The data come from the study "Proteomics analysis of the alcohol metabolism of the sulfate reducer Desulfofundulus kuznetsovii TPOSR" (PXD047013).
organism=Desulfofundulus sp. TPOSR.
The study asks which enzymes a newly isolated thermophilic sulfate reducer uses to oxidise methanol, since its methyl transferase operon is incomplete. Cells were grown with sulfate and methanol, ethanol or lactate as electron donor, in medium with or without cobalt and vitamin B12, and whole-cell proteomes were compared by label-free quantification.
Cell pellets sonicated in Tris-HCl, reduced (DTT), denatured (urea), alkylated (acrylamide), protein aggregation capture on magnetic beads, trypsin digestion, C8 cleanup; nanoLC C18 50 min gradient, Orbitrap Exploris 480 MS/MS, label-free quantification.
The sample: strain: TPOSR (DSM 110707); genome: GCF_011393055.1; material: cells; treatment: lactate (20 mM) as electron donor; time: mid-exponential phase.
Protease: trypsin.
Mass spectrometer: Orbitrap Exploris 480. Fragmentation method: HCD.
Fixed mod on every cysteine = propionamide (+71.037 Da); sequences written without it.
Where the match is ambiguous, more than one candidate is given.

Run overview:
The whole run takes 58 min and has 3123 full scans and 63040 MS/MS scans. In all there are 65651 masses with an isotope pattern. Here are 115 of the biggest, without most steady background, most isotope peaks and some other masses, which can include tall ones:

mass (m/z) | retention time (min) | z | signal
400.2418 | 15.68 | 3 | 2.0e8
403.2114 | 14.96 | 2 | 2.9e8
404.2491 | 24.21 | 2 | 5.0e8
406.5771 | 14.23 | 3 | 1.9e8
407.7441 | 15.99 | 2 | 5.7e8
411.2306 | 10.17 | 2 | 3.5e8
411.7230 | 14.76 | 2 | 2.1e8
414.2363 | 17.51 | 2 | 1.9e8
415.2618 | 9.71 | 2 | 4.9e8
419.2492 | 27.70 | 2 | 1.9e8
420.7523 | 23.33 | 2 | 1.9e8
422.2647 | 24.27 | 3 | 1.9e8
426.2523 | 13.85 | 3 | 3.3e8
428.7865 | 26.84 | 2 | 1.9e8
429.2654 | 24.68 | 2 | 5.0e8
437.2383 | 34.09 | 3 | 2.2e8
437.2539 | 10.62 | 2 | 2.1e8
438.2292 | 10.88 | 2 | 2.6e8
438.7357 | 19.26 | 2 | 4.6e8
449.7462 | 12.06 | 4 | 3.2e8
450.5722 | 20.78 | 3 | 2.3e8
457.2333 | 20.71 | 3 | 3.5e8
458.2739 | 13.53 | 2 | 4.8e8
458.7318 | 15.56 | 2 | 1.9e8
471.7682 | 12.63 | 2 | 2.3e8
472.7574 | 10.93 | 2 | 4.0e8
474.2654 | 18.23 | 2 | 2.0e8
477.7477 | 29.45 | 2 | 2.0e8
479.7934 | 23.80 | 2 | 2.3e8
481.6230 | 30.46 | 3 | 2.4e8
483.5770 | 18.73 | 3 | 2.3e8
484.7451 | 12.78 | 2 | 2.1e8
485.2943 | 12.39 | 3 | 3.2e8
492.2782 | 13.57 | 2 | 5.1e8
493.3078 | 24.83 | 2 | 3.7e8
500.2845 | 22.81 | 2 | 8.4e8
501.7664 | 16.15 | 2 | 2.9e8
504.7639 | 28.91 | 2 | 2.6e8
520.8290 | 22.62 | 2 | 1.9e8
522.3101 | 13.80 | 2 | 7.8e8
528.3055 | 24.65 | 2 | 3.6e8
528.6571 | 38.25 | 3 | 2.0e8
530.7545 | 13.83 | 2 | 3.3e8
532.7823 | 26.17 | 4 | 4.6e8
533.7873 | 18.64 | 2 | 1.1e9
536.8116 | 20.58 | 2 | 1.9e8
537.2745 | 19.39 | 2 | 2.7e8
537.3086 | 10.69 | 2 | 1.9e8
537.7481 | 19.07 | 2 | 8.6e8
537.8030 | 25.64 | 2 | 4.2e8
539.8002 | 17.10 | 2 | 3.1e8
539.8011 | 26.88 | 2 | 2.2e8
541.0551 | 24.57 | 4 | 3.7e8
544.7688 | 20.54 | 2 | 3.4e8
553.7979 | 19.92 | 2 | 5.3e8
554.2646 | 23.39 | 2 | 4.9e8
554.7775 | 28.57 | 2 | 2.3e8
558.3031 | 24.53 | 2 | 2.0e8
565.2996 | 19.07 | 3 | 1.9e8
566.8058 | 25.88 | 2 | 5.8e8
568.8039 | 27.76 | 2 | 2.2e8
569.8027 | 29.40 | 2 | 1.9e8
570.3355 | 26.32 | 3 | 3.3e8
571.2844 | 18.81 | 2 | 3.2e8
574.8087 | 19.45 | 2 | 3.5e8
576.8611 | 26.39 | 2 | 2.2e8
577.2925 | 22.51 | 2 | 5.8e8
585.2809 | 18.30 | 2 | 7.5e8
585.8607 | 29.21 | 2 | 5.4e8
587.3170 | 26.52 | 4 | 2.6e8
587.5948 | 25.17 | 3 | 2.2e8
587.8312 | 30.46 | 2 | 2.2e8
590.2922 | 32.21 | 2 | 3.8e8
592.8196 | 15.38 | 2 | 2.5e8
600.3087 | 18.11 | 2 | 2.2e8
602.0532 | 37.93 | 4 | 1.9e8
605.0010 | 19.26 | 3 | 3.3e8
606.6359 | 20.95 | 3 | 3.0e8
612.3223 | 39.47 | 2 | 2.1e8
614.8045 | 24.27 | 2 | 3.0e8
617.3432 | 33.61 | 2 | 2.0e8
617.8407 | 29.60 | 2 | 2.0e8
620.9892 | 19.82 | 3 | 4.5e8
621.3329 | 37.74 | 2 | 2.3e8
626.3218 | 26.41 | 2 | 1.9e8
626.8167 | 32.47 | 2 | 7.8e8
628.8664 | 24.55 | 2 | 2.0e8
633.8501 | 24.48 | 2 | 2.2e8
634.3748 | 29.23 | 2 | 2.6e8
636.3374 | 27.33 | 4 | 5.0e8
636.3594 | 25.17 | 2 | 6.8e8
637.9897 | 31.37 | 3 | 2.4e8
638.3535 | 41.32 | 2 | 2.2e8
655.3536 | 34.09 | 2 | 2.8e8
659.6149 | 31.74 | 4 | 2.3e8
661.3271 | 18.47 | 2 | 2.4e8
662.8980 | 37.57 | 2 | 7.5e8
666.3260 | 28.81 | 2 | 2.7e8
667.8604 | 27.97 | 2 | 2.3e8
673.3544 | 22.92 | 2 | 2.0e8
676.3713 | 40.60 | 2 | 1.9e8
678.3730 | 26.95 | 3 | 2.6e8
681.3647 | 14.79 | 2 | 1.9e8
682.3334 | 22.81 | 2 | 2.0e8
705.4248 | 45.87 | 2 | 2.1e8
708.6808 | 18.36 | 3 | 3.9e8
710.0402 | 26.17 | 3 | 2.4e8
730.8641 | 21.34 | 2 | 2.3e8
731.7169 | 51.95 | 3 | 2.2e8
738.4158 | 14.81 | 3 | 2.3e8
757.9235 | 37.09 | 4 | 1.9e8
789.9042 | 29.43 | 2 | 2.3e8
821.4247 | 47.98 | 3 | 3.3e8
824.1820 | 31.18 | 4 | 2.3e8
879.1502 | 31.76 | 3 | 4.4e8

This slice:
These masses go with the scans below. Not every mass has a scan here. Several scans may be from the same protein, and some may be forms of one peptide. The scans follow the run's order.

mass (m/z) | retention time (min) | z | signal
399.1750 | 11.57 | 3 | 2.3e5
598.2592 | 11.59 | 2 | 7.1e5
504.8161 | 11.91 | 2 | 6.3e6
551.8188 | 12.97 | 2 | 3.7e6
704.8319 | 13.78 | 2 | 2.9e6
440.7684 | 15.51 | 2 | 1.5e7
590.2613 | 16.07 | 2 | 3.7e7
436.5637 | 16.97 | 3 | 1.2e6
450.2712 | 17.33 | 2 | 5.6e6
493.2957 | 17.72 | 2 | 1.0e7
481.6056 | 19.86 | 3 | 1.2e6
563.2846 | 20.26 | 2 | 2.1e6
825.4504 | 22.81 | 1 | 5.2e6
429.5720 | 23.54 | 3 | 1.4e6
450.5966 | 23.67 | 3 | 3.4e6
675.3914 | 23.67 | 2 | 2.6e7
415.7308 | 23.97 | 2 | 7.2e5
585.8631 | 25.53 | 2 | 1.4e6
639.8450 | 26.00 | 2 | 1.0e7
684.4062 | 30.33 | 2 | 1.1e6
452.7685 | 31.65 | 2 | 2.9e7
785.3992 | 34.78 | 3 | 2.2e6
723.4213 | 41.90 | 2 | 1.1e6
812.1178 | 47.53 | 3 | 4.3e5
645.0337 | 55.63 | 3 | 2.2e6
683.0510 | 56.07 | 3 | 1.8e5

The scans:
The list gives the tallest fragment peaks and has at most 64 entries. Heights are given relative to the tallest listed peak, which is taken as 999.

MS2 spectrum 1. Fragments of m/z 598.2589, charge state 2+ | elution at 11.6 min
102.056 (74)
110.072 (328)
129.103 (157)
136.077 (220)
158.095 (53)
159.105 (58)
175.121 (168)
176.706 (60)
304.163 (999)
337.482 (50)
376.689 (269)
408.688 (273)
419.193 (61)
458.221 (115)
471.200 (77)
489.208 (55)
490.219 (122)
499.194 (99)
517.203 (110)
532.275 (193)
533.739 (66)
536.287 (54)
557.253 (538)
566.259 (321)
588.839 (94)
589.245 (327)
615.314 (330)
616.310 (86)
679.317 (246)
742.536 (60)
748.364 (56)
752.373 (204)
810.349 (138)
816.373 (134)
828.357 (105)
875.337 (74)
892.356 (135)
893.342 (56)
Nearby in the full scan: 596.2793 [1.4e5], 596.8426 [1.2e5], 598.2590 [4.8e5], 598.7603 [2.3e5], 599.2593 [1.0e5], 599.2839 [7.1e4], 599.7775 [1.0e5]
Explained peaks: a1 = 102.056, imm. H = 110.072, imm. Y = 136.077, y1-NH3 = 158.095, y1 = 175.121, y2 = 304.163, y6-CH4SO++ = 376.689, y6++ = 408.688, y3 = 419.193, y7-CH4SO++ = 458.221, y7++ = 490.219, b4-H2O = 499.194, b4 = 517.203, y4 = 532.275, y8++ = 533.739, prec-CH4SO++ = 566.259, prec-H2O++ = 589.245, y5-CH4SO = 615.314, y5 = 679.317, y6-CH4SO = 752.373, y6 = 816.373, b7-CH4SO = 828.357, b7 = 892.356
Possible peptides:
- ESYHM[+15.9949]IDER - high, 99%

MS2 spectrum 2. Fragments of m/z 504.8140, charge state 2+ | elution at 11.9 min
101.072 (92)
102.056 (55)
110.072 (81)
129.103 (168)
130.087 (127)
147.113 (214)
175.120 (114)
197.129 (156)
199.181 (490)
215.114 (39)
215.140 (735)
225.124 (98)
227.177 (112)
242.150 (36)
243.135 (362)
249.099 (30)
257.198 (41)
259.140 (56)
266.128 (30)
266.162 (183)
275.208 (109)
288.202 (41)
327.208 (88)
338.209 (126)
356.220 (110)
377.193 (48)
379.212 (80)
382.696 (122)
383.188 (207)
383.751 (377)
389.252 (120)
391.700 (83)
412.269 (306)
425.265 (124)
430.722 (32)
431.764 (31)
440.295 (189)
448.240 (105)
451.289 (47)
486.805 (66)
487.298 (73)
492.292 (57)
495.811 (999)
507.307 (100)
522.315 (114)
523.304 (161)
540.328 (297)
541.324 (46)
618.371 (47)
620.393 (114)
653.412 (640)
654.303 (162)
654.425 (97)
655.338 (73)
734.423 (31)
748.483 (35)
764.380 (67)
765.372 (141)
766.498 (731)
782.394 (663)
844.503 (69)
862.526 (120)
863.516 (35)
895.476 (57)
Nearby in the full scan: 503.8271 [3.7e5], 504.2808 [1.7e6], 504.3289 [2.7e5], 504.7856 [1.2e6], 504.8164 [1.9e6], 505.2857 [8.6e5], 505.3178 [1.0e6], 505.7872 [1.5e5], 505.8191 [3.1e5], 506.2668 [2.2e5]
Explained peaks: imm. Q = 101.072, a1 = 102.056, imm. H = 110.072, y1-H2O = 129.103, y1-NH3 = 130.087, y1 = 147.113, internal-LL-CO = 199.181, a2 = 215.140, b2-H2O = 225.124, internal-LL = 227.177, internal-LQ = 242.150, b2 = 243.135, y2-H2O = 257.198, internal-QH = 266.128, internal-HK = 266.162, y2 = 275.208, y5++ = 327.208, b3-H2O = 338.209, b3 = 356.220, internal-LQH = 379.212, y6++ = 383.751, y3 = 412.269, b7++ = 431.764, y7++ = 440.295, b4-H2O = 451.289, internal-LLQH = 492.292, prec-H2O++ = 495.811, internal-LQHK = 507.307, y4-H2O = 522.315, y4-NH3 = 523.304, y4 = 540.328, y5 = 653.412, b6 = 734.423, y6 = 766.498, b7-H2O = 844.503, b7 = 862.526
Possible peptides:
- ELLLQHKK - high, 98%

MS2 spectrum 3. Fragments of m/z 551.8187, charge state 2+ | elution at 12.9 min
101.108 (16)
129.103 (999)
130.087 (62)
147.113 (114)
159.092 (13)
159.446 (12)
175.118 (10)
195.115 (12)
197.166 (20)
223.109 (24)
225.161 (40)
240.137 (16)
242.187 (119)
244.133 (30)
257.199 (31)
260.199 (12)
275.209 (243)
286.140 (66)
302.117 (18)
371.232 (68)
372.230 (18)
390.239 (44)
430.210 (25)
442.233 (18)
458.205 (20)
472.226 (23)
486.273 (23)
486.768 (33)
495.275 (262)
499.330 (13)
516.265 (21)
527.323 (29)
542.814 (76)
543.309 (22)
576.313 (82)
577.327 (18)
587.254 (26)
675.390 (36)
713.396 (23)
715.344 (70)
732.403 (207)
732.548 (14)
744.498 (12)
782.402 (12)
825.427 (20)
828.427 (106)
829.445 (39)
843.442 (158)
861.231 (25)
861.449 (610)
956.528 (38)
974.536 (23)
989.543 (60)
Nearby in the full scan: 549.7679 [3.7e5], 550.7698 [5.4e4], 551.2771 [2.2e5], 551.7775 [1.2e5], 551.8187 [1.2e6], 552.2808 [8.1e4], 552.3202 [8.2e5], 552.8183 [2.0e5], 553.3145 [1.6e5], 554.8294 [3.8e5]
Explained peaks: imm. K = 101.108, y1-H2O = 129.103, y1-NH3 = 130.087, y1 = 147.113, imm. W = 159.092, b2-NH3 = 225.161, b2 = 242.187, y2-H2O = 257.199, y2 = 275.209, internal-EGV = 286.140, internal-WD = 302.117, b3 = 371.232, y3-H2O = 372.230, y3 = 390.239, internal-WDK = 430.210, internal-GVWD = 458.205, y8-H2O++ = 486.273, y8-NH3++ = 486.768, y8++ = 495.275, b5 = 527.323, prec-H2O++ = 542.814, prec-NH3++ = 543.309, y4 = 576.313, y5 = 675.390, b6 = 713.396, y6 = 732.403, b7 = 828.427, y7-H2O = 843.442, y7 = 861.449, b8 = 956.528, y8 = 989.543
Possible peptides:
- LKEGVWDKK - high, 99%

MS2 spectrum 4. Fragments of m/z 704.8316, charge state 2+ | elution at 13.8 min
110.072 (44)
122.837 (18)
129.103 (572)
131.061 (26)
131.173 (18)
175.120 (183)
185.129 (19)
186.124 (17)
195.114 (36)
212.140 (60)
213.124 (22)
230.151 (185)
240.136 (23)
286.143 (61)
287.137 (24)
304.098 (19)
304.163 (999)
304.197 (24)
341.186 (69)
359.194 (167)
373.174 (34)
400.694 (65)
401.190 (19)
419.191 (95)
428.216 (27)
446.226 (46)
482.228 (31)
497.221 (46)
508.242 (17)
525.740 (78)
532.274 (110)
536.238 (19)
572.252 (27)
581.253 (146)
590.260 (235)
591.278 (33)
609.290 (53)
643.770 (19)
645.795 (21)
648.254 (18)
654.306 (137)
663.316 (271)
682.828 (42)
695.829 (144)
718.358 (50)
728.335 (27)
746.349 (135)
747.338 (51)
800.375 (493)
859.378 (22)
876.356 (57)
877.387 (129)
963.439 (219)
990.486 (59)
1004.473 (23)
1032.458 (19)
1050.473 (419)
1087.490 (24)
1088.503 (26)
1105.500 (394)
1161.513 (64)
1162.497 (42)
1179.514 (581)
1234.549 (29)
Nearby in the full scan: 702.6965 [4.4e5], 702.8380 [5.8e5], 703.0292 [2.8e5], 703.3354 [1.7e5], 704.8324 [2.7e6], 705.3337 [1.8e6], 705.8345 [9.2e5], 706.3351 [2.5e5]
Compared with scan 1, the neutral mass is about 213.15 Da heavier. Recurring here: scan 1's y1, y2, y3 and y4. Moved by the same mass: that scan's b7 to 1105.500 (b9 here).
Explained peaks: imm. H = 110.072, y1 = 175.120, b2-H2O = 212.140, b2-NH3 = 213.124, b2 = 230.151, y2-NH3 = 287.137, y2 = 304.163, b3-H2O = 341.186, b3 = 359.194, y6++ = 400.694, y3 = 419.191, b4-H2O = 428.216, b4 = 446.226, y7++ = 482.228, internal-HMID = 497.221, internal-KESY = 508.242, y8++ = 525.740, y4 = 532.274, y9-H2O++ = 581.253, y9++ = 590.260, b5-H2O = 591.278, b5 = 609.290, y10-NH3++ = 645.795, y10++ = 654.306, y5 = 663.316, prec-H2O++ = 695.829, a6 = 718.358, b6-H2O = 728.335, b6 = 746.349, y6 = 800.375, b7-H2O = 859.378, b7 = 877.387, y7 = 963.439, y8-H2O = 1032.458, y8 = 1050.473, b9-H2O = 1087.490, b9-H2O iso1 = 1088.503, b9 = 1105.500, y9-H2O = 1161.513, y9-NH3 = 1162.497, y9 = 1179.514, b10 = 1234.549
Possible peptides:
- TKESYHMIDER - high, 99%

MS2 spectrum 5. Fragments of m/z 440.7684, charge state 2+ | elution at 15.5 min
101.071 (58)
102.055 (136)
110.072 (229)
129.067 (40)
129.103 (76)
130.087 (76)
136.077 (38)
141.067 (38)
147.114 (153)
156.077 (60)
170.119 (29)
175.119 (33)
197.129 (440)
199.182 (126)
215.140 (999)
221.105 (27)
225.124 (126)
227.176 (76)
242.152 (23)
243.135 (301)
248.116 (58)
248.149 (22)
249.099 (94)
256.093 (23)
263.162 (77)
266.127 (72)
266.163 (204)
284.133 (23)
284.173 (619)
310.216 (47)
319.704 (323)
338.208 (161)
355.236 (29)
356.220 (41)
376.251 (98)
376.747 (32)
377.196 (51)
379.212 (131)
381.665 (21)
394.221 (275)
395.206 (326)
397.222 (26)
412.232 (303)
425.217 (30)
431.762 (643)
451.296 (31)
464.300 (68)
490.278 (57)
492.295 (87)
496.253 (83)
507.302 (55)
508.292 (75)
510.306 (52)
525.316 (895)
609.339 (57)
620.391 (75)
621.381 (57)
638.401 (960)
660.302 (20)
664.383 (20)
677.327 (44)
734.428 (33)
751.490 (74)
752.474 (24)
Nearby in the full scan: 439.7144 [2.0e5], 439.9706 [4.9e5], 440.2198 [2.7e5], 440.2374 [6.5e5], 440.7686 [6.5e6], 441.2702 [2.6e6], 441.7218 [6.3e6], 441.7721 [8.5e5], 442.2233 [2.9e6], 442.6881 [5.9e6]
Against scan 2, this peptide measures about 128.09 Da lighter. Recurring here: scan 2's b2, b3, b6 and y1. Moved by the same mass, divided by the ion's charge: scan 2's y3 to 284.173 (y2 here), y4 to 412.232 (y3 here), y5 to 525.316 (y4 here), y5++ to 263.162 (y4++ here), y6 to 638.401 (y5 here).
Explained peaks: imm. Q = 101.071, a1 = 102.055, imm. H = 110.072, y1-H2O = 129.103, y1-NH3 = 130.087, y1 = 147.114, internal-LL-CO = 199.182, a2 = 215.140, b2-H2O = 225.124, internal-LL = 227.176, internal-LQ = 242.152, b2 = 243.135, y4++ = 263.162, internal-QH = 266.127, y2-H2O = 266.163, y2 = 284.173, y5++ = 319.704, b3-H2O = 338.208, internal-LLQ = 355.236, b3 = 356.220, y6++ = 376.251, internal-LQH = 379.212, y3-H2O = 394.221, y3-NH3 = 395.206, y3 = 412.232, prec-H2O++ = 431.762, b4-H2O = 451.296, internal-LLQH = 492.295, y4-H2O = 507.302, y4-NH3 = 508.292, y4 = 525.316, y5-NH3 = 621.381, y5 = 638.401, b6 = 734.428, y6 = 751.490
Possible peptides:
- ELLLQHK - high, 99%

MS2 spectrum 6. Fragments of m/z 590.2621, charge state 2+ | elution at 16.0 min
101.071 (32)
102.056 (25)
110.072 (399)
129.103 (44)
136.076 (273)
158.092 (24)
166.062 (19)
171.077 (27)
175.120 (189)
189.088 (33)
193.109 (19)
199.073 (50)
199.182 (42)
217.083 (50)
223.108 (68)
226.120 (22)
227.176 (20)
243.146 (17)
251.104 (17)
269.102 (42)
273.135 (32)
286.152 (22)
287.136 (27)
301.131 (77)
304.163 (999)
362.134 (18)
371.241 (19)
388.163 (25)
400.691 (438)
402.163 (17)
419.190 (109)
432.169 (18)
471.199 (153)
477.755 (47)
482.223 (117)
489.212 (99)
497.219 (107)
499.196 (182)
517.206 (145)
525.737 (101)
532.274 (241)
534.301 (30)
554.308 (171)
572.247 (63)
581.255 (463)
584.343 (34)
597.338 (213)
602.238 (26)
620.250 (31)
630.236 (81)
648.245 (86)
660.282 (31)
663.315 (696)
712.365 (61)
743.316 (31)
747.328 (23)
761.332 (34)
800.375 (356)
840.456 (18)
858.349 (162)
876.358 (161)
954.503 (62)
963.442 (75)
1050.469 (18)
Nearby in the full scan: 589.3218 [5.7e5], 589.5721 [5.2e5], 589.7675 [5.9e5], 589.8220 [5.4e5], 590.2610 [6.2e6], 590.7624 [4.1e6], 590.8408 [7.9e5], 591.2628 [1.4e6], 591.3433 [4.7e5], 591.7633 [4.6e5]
Against scan 1, the neutral mass is about 15.99 Da lighter. The peaks in common include that scan's b4, y1, y2, y3 and y4. Shifted by that mass, divided by the ion's charge: that scan's b7 to 876.358, y5 to 663.315, y6 to 800.375, y6++ to 400.691, y7++ to 482.223.
Explained peaks: a1 = 102.056, imm. H = 110.072, imm. Y = 136.076, y1-NH3 = 158.092, y1 = 175.120, a2 = 189.088, b2-H2O = 199.073, b2 = 217.083, internal-SY-CO = 223.108, internal-SY = 251.104, internal-YH-CO = 273.135, y2-H2O = 286.152, y2-NH3 = 287.136, internal-YH = 301.131, y2 = 304.163, b3-H2O = 362.134, internal-SYH = 388.163, y6++ = 400.691, y3-NH3 = 402.163, y3 = 419.190, internal-YHM = 432.169, y7++ = 482.223, a4 = 489.212, internal-HMID = 497.219, b4-H2O = 499.196, b4 = 517.206, y8++ = 525.737, y4 = 532.274, prec-H2O++ = 581.255, a5 = 620.250, b5-H2O = 630.236, b5 = 648.245, y5 = 663.315, b6-H2O = 743.316, b6 = 761.332, y6 = 800.375, b7-H2O = 858.349, b7 = 876.358, y7 = 963.442, y8 = 1050.469
Possible peptides:
- ESYHMIDER - high, 99%

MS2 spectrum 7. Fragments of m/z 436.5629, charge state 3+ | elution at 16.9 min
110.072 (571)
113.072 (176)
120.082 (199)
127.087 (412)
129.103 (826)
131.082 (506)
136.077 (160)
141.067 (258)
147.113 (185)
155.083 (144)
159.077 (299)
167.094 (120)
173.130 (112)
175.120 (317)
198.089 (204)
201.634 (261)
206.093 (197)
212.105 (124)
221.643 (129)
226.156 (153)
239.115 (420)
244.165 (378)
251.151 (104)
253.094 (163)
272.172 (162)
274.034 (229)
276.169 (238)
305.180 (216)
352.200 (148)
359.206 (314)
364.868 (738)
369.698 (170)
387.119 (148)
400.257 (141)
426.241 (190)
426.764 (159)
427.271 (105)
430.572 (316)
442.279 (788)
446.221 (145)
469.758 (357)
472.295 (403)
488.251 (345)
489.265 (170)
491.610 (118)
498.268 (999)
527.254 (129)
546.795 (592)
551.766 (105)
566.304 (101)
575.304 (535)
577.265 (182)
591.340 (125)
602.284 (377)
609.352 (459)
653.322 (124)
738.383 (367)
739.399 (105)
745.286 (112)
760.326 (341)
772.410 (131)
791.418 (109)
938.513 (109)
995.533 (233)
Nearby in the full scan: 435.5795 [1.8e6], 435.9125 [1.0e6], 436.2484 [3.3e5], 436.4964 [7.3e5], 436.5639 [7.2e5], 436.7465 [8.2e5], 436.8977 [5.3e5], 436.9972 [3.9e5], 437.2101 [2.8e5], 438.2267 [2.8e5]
Explained peaks: imm. H = 110.072, internal-GP-CO = 127.087, a2 = 131.082, b2-H2O = 141.067, internal-GP = 155.083, b2 = 159.077, y1 = 175.120, b3-H2O = 198.089, internal-GPG = 212.105, internal-HL = 251.151, y2 = 272.172, y5++ = 305.180, y3 = 359.206, y10+++ = 364.868, y6++ = 369.698, y7++ = 426.241, y8++ = 469.758, y4 = 472.295, y9-H2O++ = 489.265, y9++ = 498.268, y10++ = 546.795, y11-H2O++ = 566.304, y11++ = 575.304, y5-H2O = 591.340, y5 = 609.352, y6 = 738.383, y8 = 938.513, y9 = 995.533
Possible peptides:
- GTGPGSIEHLSPR - high, 99%

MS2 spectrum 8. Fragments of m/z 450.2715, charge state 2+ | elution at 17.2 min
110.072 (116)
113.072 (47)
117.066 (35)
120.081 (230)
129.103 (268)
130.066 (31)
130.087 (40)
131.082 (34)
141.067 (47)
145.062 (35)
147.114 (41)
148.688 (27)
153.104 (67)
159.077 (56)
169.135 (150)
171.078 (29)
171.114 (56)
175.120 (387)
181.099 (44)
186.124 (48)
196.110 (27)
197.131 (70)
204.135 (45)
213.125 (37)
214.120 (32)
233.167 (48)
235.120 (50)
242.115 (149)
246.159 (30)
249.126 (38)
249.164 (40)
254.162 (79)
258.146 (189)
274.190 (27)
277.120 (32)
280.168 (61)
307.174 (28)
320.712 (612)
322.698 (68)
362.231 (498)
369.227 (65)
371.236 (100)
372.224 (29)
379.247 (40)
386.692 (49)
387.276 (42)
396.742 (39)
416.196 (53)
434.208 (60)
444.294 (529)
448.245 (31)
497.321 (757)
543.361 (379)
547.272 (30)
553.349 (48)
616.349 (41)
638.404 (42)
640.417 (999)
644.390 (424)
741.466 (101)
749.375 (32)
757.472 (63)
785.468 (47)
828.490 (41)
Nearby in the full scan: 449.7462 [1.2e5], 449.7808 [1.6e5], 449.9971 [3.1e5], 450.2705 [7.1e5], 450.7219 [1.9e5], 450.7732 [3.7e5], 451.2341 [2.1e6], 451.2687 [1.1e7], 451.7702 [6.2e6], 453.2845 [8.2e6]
Explained peaks: a2 = 131.082, b2-H2O = 141.067, b2 = 159.077, internal-PV-CO = 169.135, internal-GI = 171.114, y1 = 175.120, internal-PV = 197.131, b3-H2O = 242.115, y2 = 274.190, y6++ = 320.712, y7-H2O++ = 362.231, y7++ = 371.236, y3 = 387.276, y4 = 444.294, y5 = 543.361, y6 = 640.417, y7 = 741.466, y8 = 828.490
Possible peptides:
- ASTPVGIVR - high, 99%
Further peaks fit a co-eluting peptide: SGLFPRPK [z=2] - b2 = 145.062, y1 = 147.114, b3 = 258.146, y4 = 497.321, y5 = 644.390, y6 = 757.472

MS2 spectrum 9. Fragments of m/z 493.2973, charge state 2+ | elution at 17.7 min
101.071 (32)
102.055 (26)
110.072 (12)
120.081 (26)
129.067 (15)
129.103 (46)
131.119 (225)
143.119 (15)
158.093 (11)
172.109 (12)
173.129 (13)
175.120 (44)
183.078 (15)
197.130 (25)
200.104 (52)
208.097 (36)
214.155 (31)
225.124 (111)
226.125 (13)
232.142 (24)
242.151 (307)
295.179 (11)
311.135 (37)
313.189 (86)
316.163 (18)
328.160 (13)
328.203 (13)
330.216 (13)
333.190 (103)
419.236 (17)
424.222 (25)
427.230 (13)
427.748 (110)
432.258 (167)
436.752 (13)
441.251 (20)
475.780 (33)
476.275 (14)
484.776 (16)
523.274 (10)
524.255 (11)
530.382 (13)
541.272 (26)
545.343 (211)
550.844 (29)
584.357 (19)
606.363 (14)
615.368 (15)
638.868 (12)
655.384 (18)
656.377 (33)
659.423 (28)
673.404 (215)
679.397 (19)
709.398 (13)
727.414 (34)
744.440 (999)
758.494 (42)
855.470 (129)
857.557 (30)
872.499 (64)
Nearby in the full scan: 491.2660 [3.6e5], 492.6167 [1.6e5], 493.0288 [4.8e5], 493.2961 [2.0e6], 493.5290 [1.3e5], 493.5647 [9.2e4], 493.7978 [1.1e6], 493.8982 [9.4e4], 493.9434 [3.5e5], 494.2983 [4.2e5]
Explained peaks: imm. Q = 101.071, y1-NH3 = 158.093, internal-QA-CO = 172.109, y1 = 175.120, internal-QA = 200.104, a2 = 214.155, b2-NH3 = 225.124, y2 = 232.142, b2 = 242.151, b3-H2O = 295.179, b3 = 313.189, y3-NH3 = 316.163, y6-H2O++ = 328.203, y3 = 333.190, b4-NH3 = 424.222, y8-H2O++ = 427.748, y4 = 432.258, y8++ = 436.752, b4 = 441.251, y5 = 545.343, y6-NH3 = 656.377, y6 = 673.404, y7-NH3 = 727.414, y7 = 744.440, y8-NH3 = 855.470, y8 = 872.499
Possible peptides:
- LQAQLVTGR - high, 99%

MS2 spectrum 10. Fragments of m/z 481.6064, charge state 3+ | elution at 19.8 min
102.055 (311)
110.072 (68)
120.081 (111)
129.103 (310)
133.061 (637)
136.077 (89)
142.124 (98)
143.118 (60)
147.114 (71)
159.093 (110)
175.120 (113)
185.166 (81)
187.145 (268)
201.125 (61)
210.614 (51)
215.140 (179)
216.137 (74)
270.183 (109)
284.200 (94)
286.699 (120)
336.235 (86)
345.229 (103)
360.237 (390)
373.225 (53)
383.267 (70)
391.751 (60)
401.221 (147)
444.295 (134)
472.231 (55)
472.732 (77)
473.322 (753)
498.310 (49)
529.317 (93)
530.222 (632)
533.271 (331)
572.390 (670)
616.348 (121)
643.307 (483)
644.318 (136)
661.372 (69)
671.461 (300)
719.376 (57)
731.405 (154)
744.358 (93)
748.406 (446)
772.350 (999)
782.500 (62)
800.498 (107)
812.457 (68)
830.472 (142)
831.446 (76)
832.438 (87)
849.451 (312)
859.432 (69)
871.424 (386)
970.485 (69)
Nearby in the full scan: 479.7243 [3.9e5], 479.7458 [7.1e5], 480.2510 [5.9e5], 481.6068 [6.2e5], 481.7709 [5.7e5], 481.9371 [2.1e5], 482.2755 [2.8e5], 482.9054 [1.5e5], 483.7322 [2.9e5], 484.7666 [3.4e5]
Explained peaks: imm. E = 102.055, y1-H2O = 129.103, y1 = 147.114, internal-VIG = 270.183, y5++ = 286.699, y6++ = 336.235, y3 = 360.237, y7-H2O++ = 391.751, y4 = 473.322, b4 = 530.222, y5 = 572.390, b5 = 643.307, y6 = 671.461, a6 = 744.358, b6 = 772.350, y7-H2O = 782.500, y7 = 800.498, b7 = 871.424, b8 = 970.485
Possible peptides:
- REEDIEVVIGRK - high, 99%

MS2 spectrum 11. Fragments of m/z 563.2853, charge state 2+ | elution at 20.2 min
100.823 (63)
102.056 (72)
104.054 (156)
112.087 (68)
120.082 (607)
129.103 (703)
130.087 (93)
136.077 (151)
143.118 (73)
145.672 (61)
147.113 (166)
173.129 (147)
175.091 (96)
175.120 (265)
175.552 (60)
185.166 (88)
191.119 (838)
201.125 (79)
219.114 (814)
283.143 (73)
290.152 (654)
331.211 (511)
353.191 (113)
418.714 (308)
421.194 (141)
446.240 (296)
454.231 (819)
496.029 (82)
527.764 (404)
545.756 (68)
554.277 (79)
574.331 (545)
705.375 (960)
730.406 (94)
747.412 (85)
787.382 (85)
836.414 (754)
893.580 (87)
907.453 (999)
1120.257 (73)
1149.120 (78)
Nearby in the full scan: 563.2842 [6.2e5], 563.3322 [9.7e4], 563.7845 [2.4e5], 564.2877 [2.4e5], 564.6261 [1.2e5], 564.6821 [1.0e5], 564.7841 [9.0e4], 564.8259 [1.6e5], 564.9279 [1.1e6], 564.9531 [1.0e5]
Explained peaks: imm. M = 104.054, imm. R-NH3 = 112.087, imm. F = 120.082, y1 = 175.120, a2 = 191.119, b2 = 219.114, b3 = 290.152, y3 = 331.211, y6++ = 353.191, y7++ = 418.714, b4 = 421.194, y4 = 446.240, y8++ = 454.231, y9++ = 527.764, prec-H2O++ = 554.277, y5 = 574.331, y6 = 705.375, y7 = 836.414, y8 = 907.453
Possible peptides:
- AFAMMKDGVR - high, 99%

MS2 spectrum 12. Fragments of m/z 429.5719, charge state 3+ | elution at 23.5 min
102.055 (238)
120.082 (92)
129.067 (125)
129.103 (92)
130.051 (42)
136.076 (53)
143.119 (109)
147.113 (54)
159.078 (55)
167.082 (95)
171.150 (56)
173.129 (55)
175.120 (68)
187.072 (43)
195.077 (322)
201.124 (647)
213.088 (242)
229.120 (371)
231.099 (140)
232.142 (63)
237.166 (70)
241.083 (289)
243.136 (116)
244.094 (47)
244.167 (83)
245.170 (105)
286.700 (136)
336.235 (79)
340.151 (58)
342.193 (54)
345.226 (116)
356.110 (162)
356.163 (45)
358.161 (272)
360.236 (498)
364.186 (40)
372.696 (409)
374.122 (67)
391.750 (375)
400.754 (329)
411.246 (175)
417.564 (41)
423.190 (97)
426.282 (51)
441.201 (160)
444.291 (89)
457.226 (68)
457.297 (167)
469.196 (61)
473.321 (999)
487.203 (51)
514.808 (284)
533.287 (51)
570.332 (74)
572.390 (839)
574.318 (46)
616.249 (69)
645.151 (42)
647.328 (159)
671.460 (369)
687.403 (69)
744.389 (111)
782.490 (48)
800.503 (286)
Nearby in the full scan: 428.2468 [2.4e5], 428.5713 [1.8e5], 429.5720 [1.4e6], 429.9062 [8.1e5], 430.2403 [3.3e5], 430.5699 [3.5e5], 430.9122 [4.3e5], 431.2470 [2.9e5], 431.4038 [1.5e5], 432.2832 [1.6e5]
Relative to scan 10, this peptide measures about 156.10 Da lighter. Recurring here: scan 10's y1, y3, y4, y5, y5++, y6, y6++ and y7. Moved by the same mass: scan 10's b4 to 374.122 (b3 here), b5 to 487.203 (b4 here), b6 to 616.249 (b5 here).
Explained peaks: a1 = 102.055, y1-H2O = 129.103, y1 = 147.113, internal-DI-CO = 201.124, internal-DI = 229.120, a2 = 231.099, y4++ = 237.166, b2-H2O = 241.083, internal-IE = 243.136, y5++ = 286.700, y6++ = 336.235, internal-EDI-H2O = 340.151, b3-H2O = 356.110, internal-EDI = 358.161, y3 = 360.236, b3 = 374.122, y7-H2O++ = 391.750, y7++ = 400.754, internal-VIGR = 426.282, y8++ = 457.297, b4-H2O = 469.196, y4 = 473.321, b4 = 487.203, y9++ = 514.808, y10-H2O++ = 570.332, y5 = 572.390, b5 = 616.249, y6 = 671.460, y7-H2O = 782.490, y7 = 800.503
Possible peptides:
- EEDIEVVIGRK - high, 99%

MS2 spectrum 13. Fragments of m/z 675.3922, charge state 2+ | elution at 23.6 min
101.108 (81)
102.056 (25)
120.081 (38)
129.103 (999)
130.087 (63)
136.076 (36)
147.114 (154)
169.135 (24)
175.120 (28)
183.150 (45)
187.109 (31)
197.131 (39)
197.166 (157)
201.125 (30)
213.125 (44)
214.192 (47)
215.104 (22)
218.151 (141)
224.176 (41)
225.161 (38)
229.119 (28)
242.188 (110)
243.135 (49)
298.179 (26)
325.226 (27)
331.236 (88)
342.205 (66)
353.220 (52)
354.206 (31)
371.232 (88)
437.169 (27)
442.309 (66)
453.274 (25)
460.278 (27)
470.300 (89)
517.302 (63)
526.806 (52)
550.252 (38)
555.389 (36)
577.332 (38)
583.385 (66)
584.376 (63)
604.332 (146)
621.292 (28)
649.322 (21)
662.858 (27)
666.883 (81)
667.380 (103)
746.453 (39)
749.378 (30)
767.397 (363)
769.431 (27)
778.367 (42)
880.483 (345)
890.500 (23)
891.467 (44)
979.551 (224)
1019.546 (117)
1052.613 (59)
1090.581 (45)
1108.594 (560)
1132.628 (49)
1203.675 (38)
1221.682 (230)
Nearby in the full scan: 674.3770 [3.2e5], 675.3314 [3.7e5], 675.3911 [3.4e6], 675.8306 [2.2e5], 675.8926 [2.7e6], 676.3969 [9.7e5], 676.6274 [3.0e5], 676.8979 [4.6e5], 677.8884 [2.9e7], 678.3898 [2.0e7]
Explained peaks: a1 = 101.108, imm. E = 102.056, y1-H2O = 129.103, y1-NH3 = 130.087, imm. Y = 136.076, y1 = 147.114, y2-NH3 = 201.125, a2 = 214.192, y2 = 218.151, b2-H2O = 224.176, b2-NH3 = 225.161, internal-EV = 229.119, b2 = 242.188, internal-IE = 243.135, y3 = 331.236, internal-IEV = 342.205, b3-H2O = 353.220, b3-NH3 = 354.206, b3 = 371.232, internal-YSGE = 437.169, b4-NH3 = 453.274, y4 = 460.278, b4 = 470.300, y5 = 517.302, a5 = 555.389, b5 = 583.385, y6 = 604.332, prec-NH3++ = 666.883, prec-NH3++ iso1 = 667.380, b6 = 746.453, y7-H2O = 749.378, y7 = 767.397, y8 = 880.483, b8 = 890.500, y9 = 979.551, b9 = 1019.546, y10-H2O = 1090.581, y10 = 1108.594, b10 = 1132.628, b11 = 1203.675, y11 = 1221.682
Possible peptides:
- KIEVIYSGELAK - high, 99%

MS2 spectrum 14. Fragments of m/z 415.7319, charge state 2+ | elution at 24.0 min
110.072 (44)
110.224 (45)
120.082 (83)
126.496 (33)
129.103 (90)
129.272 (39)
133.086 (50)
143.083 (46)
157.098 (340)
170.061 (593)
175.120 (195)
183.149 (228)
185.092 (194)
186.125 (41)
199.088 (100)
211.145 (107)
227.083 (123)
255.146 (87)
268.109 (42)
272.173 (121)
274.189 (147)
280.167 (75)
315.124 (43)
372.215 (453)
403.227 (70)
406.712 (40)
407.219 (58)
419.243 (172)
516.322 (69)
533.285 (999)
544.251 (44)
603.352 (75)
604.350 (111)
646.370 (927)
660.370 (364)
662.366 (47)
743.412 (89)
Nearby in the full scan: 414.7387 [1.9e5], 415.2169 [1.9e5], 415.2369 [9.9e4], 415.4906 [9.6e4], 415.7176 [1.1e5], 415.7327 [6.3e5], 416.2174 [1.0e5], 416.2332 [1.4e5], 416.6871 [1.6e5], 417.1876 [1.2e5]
Explained peaks: imm. F = 120.082, a2 = 157.098, y1 = 175.120, internal-PL-CO = 183.149, b2 = 185.092, internal-PL = 211.145, y2-NH3 = 255.146, y2 = 272.173, b3-H2O = 280.167, y6++ = 372.215, prec-NH3++ = 407.219, y3 = 419.243, y4 = 533.285, y5 = 646.370
Possible peptides:
- SPLNFPR - high, 99%

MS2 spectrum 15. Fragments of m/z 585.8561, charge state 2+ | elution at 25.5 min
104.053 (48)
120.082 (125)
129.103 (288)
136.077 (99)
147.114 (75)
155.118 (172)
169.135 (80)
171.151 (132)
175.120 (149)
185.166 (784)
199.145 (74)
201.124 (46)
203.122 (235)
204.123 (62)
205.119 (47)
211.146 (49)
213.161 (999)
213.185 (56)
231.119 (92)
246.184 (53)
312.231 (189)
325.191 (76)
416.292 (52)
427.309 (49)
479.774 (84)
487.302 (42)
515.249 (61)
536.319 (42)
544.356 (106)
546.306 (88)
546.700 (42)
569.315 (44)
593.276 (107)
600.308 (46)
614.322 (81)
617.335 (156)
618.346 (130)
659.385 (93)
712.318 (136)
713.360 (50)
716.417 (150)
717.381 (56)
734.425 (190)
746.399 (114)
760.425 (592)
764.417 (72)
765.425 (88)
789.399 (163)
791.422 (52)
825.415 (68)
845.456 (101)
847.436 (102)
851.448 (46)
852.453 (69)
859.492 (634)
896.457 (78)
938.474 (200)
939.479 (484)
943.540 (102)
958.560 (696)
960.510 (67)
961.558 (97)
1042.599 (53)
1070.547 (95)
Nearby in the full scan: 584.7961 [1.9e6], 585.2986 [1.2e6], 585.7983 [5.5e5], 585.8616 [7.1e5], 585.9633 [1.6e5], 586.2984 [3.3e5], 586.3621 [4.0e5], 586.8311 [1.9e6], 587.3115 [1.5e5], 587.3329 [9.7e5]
Explained peaks: y1-H2O = 129.103, y1 = 147.114, internal-VV-CO = 171.151, a2 = 185.166, internal-VV = 199.145, internal-VT = 201.124, b2 = 213.161, y2 = 246.184, b3 = 312.231, y4 = 416.292, y9++ = 479.774, y10++ = 536.319, y5 = 544.356, y6 = 659.385, y7 = 760.425, y8 = 859.492, y9 = 958.560
Possible peptides:
- VLVVTDQGIVK - fairly high, 90%

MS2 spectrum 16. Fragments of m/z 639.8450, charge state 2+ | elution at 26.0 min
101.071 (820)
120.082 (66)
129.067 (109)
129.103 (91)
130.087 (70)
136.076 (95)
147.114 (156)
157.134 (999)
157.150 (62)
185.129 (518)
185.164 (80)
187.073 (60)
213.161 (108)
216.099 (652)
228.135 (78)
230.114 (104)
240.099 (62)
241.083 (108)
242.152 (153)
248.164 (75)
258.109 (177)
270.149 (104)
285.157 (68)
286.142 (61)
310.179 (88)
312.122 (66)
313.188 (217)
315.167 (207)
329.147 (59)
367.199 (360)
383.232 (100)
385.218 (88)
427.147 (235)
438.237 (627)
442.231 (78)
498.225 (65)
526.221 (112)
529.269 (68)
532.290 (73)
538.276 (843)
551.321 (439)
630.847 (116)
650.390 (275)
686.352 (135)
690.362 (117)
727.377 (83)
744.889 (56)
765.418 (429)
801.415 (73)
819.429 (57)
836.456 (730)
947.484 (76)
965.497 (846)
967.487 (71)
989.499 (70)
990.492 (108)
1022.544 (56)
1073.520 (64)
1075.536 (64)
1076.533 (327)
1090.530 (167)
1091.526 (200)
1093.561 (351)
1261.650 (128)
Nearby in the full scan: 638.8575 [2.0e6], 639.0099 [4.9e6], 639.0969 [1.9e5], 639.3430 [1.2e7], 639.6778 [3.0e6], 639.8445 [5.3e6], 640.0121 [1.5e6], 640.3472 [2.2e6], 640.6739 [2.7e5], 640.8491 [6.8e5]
Explained peaks: imm. Q = 101.071, internal-AG = 129.067, y1-H2O = 129.103, y1-NH3 = 130.087, imm. Y = 136.076, y1 = 147.114, a2 = 157.134, b2 = 185.129, internal-VI-CO = 185.164, internal-AD = 187.073, internal-VI = 213.161, internal-QE-CO = 230.114, internal-QE-H2O = 240.099, internal-LQ = 242.152, internal-QE = 258.109, internal-ADV = 286.142, y2 = 310.179, b3 = 313.188, internal-QEA = 329.147, y3 = 367.199, y4 = 438.237, b4 = 442.231, y10-H2O++ = 538.276, y5 = 551.321, y6 = 650.390, y7 = 765.418, y8-NH3 = 819.429, y8 = 836.456, y9-H2O = 947.484, y9 = 965.497, y10-NH3 = 1076.533, y10 = 1093.561
Possible peptides:
- ALQEADVIAGYK via the M+1 peak - high, 99%

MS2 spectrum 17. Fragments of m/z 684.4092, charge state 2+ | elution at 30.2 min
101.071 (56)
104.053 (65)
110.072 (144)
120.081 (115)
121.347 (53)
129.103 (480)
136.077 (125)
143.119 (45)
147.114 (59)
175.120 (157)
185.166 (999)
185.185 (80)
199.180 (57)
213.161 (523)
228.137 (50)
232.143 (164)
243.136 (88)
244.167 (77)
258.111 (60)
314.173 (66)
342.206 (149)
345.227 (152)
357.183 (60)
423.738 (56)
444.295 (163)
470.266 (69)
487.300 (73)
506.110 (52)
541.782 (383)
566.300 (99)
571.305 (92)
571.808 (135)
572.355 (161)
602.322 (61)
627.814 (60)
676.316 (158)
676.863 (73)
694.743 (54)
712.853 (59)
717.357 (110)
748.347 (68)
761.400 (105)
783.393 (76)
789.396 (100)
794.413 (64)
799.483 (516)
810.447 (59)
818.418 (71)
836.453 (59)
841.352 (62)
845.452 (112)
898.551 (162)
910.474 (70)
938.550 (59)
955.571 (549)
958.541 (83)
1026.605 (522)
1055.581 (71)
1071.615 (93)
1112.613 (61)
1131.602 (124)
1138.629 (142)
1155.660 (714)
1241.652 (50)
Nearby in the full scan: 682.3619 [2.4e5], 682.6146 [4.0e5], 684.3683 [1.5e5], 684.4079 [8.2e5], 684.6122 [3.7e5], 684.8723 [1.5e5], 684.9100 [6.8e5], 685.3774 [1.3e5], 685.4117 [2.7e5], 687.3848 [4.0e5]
Explained peaks: imm. Q = 101.071, y1 = 175.120, a2 = 185.166, b2 = 213.161, internal-NL = 228.137, y2 = 232.143, internal-IE = 243.136, internal-EAG = 258.111, internal-IEA = 314.173, b3 = 342.206, y3 = 345.227, y4 = 444.295, b5 = 470.266, y5 = 572.355, y7 = 799.483, y8 = 898.551, y9-NH3 = 938.550, y9 = 955.571, y10 = 1026.605, y11-NH3 = 1138.629, y11 = 1155.660
Possible peptides:
- VIEAGVNLQVIGR - high, 99%

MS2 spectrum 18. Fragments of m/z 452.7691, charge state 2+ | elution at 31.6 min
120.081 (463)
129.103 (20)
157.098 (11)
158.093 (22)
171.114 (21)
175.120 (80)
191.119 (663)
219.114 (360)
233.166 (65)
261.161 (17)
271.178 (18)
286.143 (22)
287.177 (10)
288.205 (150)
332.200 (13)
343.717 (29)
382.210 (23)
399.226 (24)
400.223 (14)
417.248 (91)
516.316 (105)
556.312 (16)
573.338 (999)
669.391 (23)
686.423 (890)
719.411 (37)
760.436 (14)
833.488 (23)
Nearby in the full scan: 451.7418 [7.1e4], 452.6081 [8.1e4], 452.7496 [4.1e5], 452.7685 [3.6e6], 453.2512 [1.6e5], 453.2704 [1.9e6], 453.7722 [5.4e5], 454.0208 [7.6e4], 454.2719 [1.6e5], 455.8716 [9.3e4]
Explained peaks: imm. F = 120.081, internal-GV-CO = 129.103, internal-GV = 157.098, y1-NH3 = 158.093, internal-LG = 171.114, y1 = 175.120, a2 = 191.119, b2 = 219.114, internal-FL-CO = 233.166, internal-FL = 261.161, y2-NH3 = 271.178, internal-GVE = 286.143, y2 = 288.205, b3 = 332.200, y6++ = 343.717, internal-LGVE = 399.226, y3-NH3 = 400.223, y3 = 417.248, y4 = 516.316, y5-NH3 = 556.312, y5 = 573.338, y6-NH3 = 669.391, y6 = 686.423, y7 = 833.488
Possible peptides:
- AFLGVELR - medium, 70%
- AFIGVELR - very low, 30%
The sequence fits with Ile and with Leu.

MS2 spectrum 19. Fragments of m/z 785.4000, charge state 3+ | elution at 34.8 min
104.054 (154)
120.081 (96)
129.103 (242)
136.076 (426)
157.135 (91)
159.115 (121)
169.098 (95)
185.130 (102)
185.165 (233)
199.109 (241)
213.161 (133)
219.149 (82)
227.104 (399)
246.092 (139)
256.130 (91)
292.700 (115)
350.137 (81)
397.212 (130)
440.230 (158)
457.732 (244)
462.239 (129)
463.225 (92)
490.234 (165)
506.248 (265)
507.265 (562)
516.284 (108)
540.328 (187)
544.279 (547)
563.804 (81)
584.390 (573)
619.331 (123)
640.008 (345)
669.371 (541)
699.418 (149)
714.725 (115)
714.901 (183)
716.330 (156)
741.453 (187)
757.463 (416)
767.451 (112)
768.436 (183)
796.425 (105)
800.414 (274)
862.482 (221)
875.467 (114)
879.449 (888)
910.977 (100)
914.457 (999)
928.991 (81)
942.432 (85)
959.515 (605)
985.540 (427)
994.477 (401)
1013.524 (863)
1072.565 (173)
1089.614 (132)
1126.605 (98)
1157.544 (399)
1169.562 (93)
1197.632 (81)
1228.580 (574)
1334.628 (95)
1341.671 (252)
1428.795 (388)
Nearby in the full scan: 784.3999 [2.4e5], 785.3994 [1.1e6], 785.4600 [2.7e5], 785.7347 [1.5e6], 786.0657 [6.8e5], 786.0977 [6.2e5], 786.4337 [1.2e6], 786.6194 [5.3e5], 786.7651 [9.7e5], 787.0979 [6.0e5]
Explained peaks: imm. M = 104.054, imm. F = 120.081, y1-H2O = 129.103, imm. Y = 136.076, internal-AYD = 350.137, b8++ = 457.732, b9++ = 507.265, b5 = 540.328, b10++ = 563.804, b6 = 669.371, b7 = 800.414, b8 = 914.457, b9 = 1013.524, b10 = 1126.605
Possible peptides:
- RAQALEMNVIAYDPFINEEK via the M+3 peak - medium, 65%
- RAQALEMNVIAYDPFIN[+0.9840]EEK via the M+2 peak - very low, 10%
The extra dalton could be deamidation or an isotope peak.

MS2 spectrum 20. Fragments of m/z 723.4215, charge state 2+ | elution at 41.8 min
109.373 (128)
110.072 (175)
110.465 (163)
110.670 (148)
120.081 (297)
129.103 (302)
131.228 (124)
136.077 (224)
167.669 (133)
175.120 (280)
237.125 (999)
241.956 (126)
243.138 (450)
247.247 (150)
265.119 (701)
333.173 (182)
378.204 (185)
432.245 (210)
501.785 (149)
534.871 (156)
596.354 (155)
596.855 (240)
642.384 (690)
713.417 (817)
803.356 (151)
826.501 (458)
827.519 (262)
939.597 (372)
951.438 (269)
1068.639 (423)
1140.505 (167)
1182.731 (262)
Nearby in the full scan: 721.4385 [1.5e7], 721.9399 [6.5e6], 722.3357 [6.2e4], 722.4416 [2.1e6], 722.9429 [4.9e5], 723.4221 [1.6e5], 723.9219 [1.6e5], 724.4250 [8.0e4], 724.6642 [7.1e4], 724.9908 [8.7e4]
Explained peaks: y1-H2O = 129.103, imm. Y = 136.077, a2 = 237.125, b2 = 265.119, y3 = 333.173, b3 = 378.204, y4 = 432.245, y6 = 642.384, y7 = 713.417, y8 = 826.501, y9 = 939.597, y10 = 1068.639
Possible peptides:
- TYIELIAPIVEGK - high, 99%

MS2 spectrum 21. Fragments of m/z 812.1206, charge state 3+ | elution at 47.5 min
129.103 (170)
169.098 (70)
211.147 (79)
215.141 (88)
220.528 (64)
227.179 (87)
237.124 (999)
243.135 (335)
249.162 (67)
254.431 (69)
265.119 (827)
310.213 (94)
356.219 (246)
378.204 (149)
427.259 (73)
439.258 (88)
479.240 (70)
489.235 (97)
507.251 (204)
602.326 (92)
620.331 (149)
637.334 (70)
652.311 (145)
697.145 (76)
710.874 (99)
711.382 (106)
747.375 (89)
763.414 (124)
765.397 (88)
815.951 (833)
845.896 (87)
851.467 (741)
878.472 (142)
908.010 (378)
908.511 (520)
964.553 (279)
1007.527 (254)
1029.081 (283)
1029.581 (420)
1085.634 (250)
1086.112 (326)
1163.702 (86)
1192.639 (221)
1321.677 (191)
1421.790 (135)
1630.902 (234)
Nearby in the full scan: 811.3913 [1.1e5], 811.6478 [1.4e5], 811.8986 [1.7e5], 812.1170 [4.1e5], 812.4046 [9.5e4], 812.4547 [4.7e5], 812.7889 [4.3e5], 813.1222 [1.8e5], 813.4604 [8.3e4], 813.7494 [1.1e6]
Against scan 20, this peptide measures about 988.51 Da heavier. The peaks in common include that scan's b2 and b3. Moved by the same mass: that scan's y3 to 1321.677 (y12 here), y6 to 1630.902 (y15 here).
Explained peaks: internal-AP = 169.098, internal-IE-CO = 215.141, a2 = 237.124, internal-IE = 243.135, b2 = 265.119, internal-PIV = 310.213, internal-IEL = 356.219, b3 = 378.204, internal-ELIA = 427.259, internal-PIVE = 439.258, b4-H2O = 489.235, b4 = 507.251, b5-H2O = 602.326, b5 = 620.331, y6 = 652.311, y13++ = 710.874, y13++ iso1 = 711.382, y7 = 765.397, y15++ = 815.951, y16++ = 851.467, y8 = 878.472, y17++ = 908.010, y17++ iso1 = 908.511, y18++ = 964.553, y9 = 1007.527, y19++ = 1029.081, y19++ iso1 = 1029.581, y11 = 1192.639, y12 = 1321.677, y15 = 1630.902
Possible peptides:
- TYIELIAPIVEGKEIISTGMTR - high, 99%

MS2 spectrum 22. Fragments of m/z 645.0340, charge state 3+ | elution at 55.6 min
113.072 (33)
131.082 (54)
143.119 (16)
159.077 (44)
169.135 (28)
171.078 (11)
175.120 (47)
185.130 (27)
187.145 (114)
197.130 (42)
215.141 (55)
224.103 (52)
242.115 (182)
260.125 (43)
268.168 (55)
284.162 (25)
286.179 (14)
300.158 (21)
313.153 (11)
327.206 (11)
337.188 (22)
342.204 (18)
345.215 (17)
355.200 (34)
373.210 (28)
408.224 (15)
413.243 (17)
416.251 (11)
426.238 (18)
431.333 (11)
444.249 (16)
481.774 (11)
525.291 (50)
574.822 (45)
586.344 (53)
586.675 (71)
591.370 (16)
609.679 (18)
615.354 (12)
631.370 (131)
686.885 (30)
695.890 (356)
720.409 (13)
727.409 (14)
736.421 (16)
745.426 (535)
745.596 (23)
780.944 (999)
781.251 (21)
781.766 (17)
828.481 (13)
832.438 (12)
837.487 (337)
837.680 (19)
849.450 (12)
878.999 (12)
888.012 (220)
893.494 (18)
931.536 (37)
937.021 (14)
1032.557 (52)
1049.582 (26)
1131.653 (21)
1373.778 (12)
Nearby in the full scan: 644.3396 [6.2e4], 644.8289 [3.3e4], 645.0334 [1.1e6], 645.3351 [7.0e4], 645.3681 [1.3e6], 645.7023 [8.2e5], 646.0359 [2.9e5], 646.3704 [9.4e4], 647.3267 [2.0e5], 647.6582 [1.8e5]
Explained peaks: a2 = 131.082, b2 = 159.077, y1 = 175.120, internal-LA = 185.130, internal-TL-CO = 187.145, internal-TL-H2O = 197.130, internal-TL = 215.141, b3-H2O = 242.115, b3 = 260.125, internal-TLA-H2O = 268.168, internal-TLA = 286.179, internal-AVE = 300.158, internal-VEL = 342.204, a4 = 345.215, b4-H2O = 355.200, b4 = 373.210, internal-LAVE = 413.243, a5 = 416.251, b5-H2O = 426.238, b5 = 444.249, y7++ = 481.774, y8++ = 525.291, y9++ = 574.822, y4 = 591.370, y10++ = 631.370, y11-H2O++ = 686.885, y11++ = 695.890, y5 = 720.409, y12-H2O++ = 736.421, y12++ = 745.426, y13++ = 780.944, y14-H2O++ = 828.481, y6-NH3 = 832.438, y14++ = 837.487, y6 = 849.450, y15-H2O++ = 878.999, y15++ = 888.012, y16++ = 931.536, y8-NH3 = 1032.557, y8 = 1049.582
Possible peptides:
- ASTLAVELVSLEELFRR - high, 99%

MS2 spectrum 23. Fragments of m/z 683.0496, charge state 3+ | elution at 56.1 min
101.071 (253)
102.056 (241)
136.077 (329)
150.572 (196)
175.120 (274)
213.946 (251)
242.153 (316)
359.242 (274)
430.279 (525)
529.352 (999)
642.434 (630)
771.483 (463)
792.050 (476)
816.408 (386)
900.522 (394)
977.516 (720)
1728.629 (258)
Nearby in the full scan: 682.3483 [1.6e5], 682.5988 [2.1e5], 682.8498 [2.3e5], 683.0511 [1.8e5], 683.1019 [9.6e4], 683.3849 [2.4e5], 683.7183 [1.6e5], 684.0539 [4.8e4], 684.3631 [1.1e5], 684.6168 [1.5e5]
Explained peaks: imm. Q = 101.071, a1 = 102.056, y1 = 175.120, internal-QL = 242.153, y3 = 359.242, y4 = 430.279, y5 = 529.352, y6 = 642.434, y7 = 771.483, y8 = 900.522, b9 = 977.516
Possible peptides:
- EAQLHVALDVAEEIVAALR - fairly high, 90%

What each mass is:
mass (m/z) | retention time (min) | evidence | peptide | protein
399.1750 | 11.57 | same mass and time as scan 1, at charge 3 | ESYHM[+15.9949]IDER | D-3-phosphoglycerate dehydrogenase (A0A1M6LFM6)
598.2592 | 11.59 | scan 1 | ESYHM[+15.9949]IDER | D-3-phosphoglycerate dehydrogenase (A0A1M6LFM6)
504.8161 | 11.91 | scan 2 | ELLLQHKK | Cobalt-precorrin 3 C17-methyltransferase (A0A1M6DKQ3)
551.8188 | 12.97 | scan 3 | LKEGVWDKK | D-3-phosphoglycerate dehydrogenase (A0A1M6LFM6)
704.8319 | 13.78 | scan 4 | TKESYHMIDER | D-3-phosphoglycerate dehydrogenase (A0A1M6LFM6)
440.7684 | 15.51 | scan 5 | ELLLQHK | Cobalt-precorrin 3 C17-methyltransferase (A0A1M6DKQ3)
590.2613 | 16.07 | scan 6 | ESYHMIDER | D-3-phosphoglycerate dehydrogenase (A0A1M6LFM6)
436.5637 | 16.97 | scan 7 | GTGPGSIEHLSPR | Cobalt-precorrin 3 C17-methyltransferase (A0A1M6DKQ3)
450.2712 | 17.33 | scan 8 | ASTPVGIVR | Cobalt-precorrin 3 C17-methyltransferase (A0A1M6DKQ3)
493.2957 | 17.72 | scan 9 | LQAQLVTGR | D-3-phosphoglycerate dehydrogenase (A0A1M6LFM6)
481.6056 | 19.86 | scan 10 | REEDIEVVIGRK | D-3-phosphoglycerate dehydrogenase (A0A1M6LFM6)
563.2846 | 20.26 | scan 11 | AFAMMKDGVR | D-3-phosphoglycerate dehydrogenase (A0A1M6LFM6)
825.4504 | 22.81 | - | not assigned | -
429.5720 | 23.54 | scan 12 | EEDIEVVIGRK | D-3-phosphoglycerate dehydrogenase (A0A1M6LFM6)
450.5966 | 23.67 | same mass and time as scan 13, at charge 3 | KIEVIYSGELAK | D-3-phosphoglycerate dehydrogenase (A0A1M6LFM6)
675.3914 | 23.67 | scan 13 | KIEVIYSGELAK | D-3-phosphoglycerate dehydrogenase (A0A1M6LFM6)
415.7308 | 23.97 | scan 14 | SPLNFPR | Iron-containing alcohol dehydrogenase (A0A6N7IL94)
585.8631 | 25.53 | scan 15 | VLVVTDQGIVK | Iron-containing alcohol dehydrogenase (A0A6N7IL94)
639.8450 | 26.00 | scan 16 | ALQEADVIAGYK via the M+1 peak | Cobalt-precorrin 3 C17-methyltransferase (A0A1M6DKQ3)
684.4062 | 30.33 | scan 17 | VIEAGVNLQVIGR | D-3-phosphoglycerate dehydrogenase (A0A1M6LFM6)
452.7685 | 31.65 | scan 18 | AFLGVELR (I or L uncertain) | D-3-phosphoglycerate dehydrogenase (A0A1M6LFM6)
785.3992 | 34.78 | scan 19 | RAQALEMNVIAYDPFINEEK via the M+3 peak (uncertain) | a variant or close relative of D-3-phosphoglycerate dehydrogenase (A0A1M6LFM6), if the peptide is right
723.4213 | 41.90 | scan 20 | TYIELIAPIVEGK | Cobalt-precorrin 3 C17-methyltransferase (A0A1M6DKQ3)
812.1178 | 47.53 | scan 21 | TYIELIAPIVEGKEIISTGMTR | Cobalt-precorrin 3 C17-methyltransferase (A0A1M6DKQ3)
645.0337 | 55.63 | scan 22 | ASTLAVELVSLEELFRR | D-3-phosphoglycerate dehydrogenase (A0A1M6LFM6)
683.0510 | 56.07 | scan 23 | EAQLHVALDVAEEIVAALR | D-3-phosphoglycerate dehydrogenase (A0A1M6LFM6)

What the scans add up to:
- Scans 1, 3, 4, 6, 9, 10, 11, 12, 13, 17, 18, 22 and 23: 12 peptides of D-3-phosphoglycerate dehydrogenase (SAMN02745219_03140, A0A1M6LFM6, Desulfofundulus thermosubterraneus). These scans cover residues 20-31, 59-71, 124-140, 179-195, 206-226, 286-304, 338-346 and 349-360 of its 527 residues. Scan 19 may belong here too.
- Scans 2, 5, 7, 8, 16, 20 and 21: 7 peptides of Cobalt-precorrin 3 C17-methyltransferase (SAMN02745219_00950, A0A1M6DKQ3, Desulfofundulus thermosubterraneus). These scans cover residues 3-15, 19-52 and 174-190 of its 240 residues.
- Scans 14 and 15: 2 peptides of Iron-containing alcohol dehydrogenase (GFC01_00340, A0A6N7IL94, Desulfofundulus thermobenzoicus). These scans cover residues 35-45 and 166-172 of its 382 residues.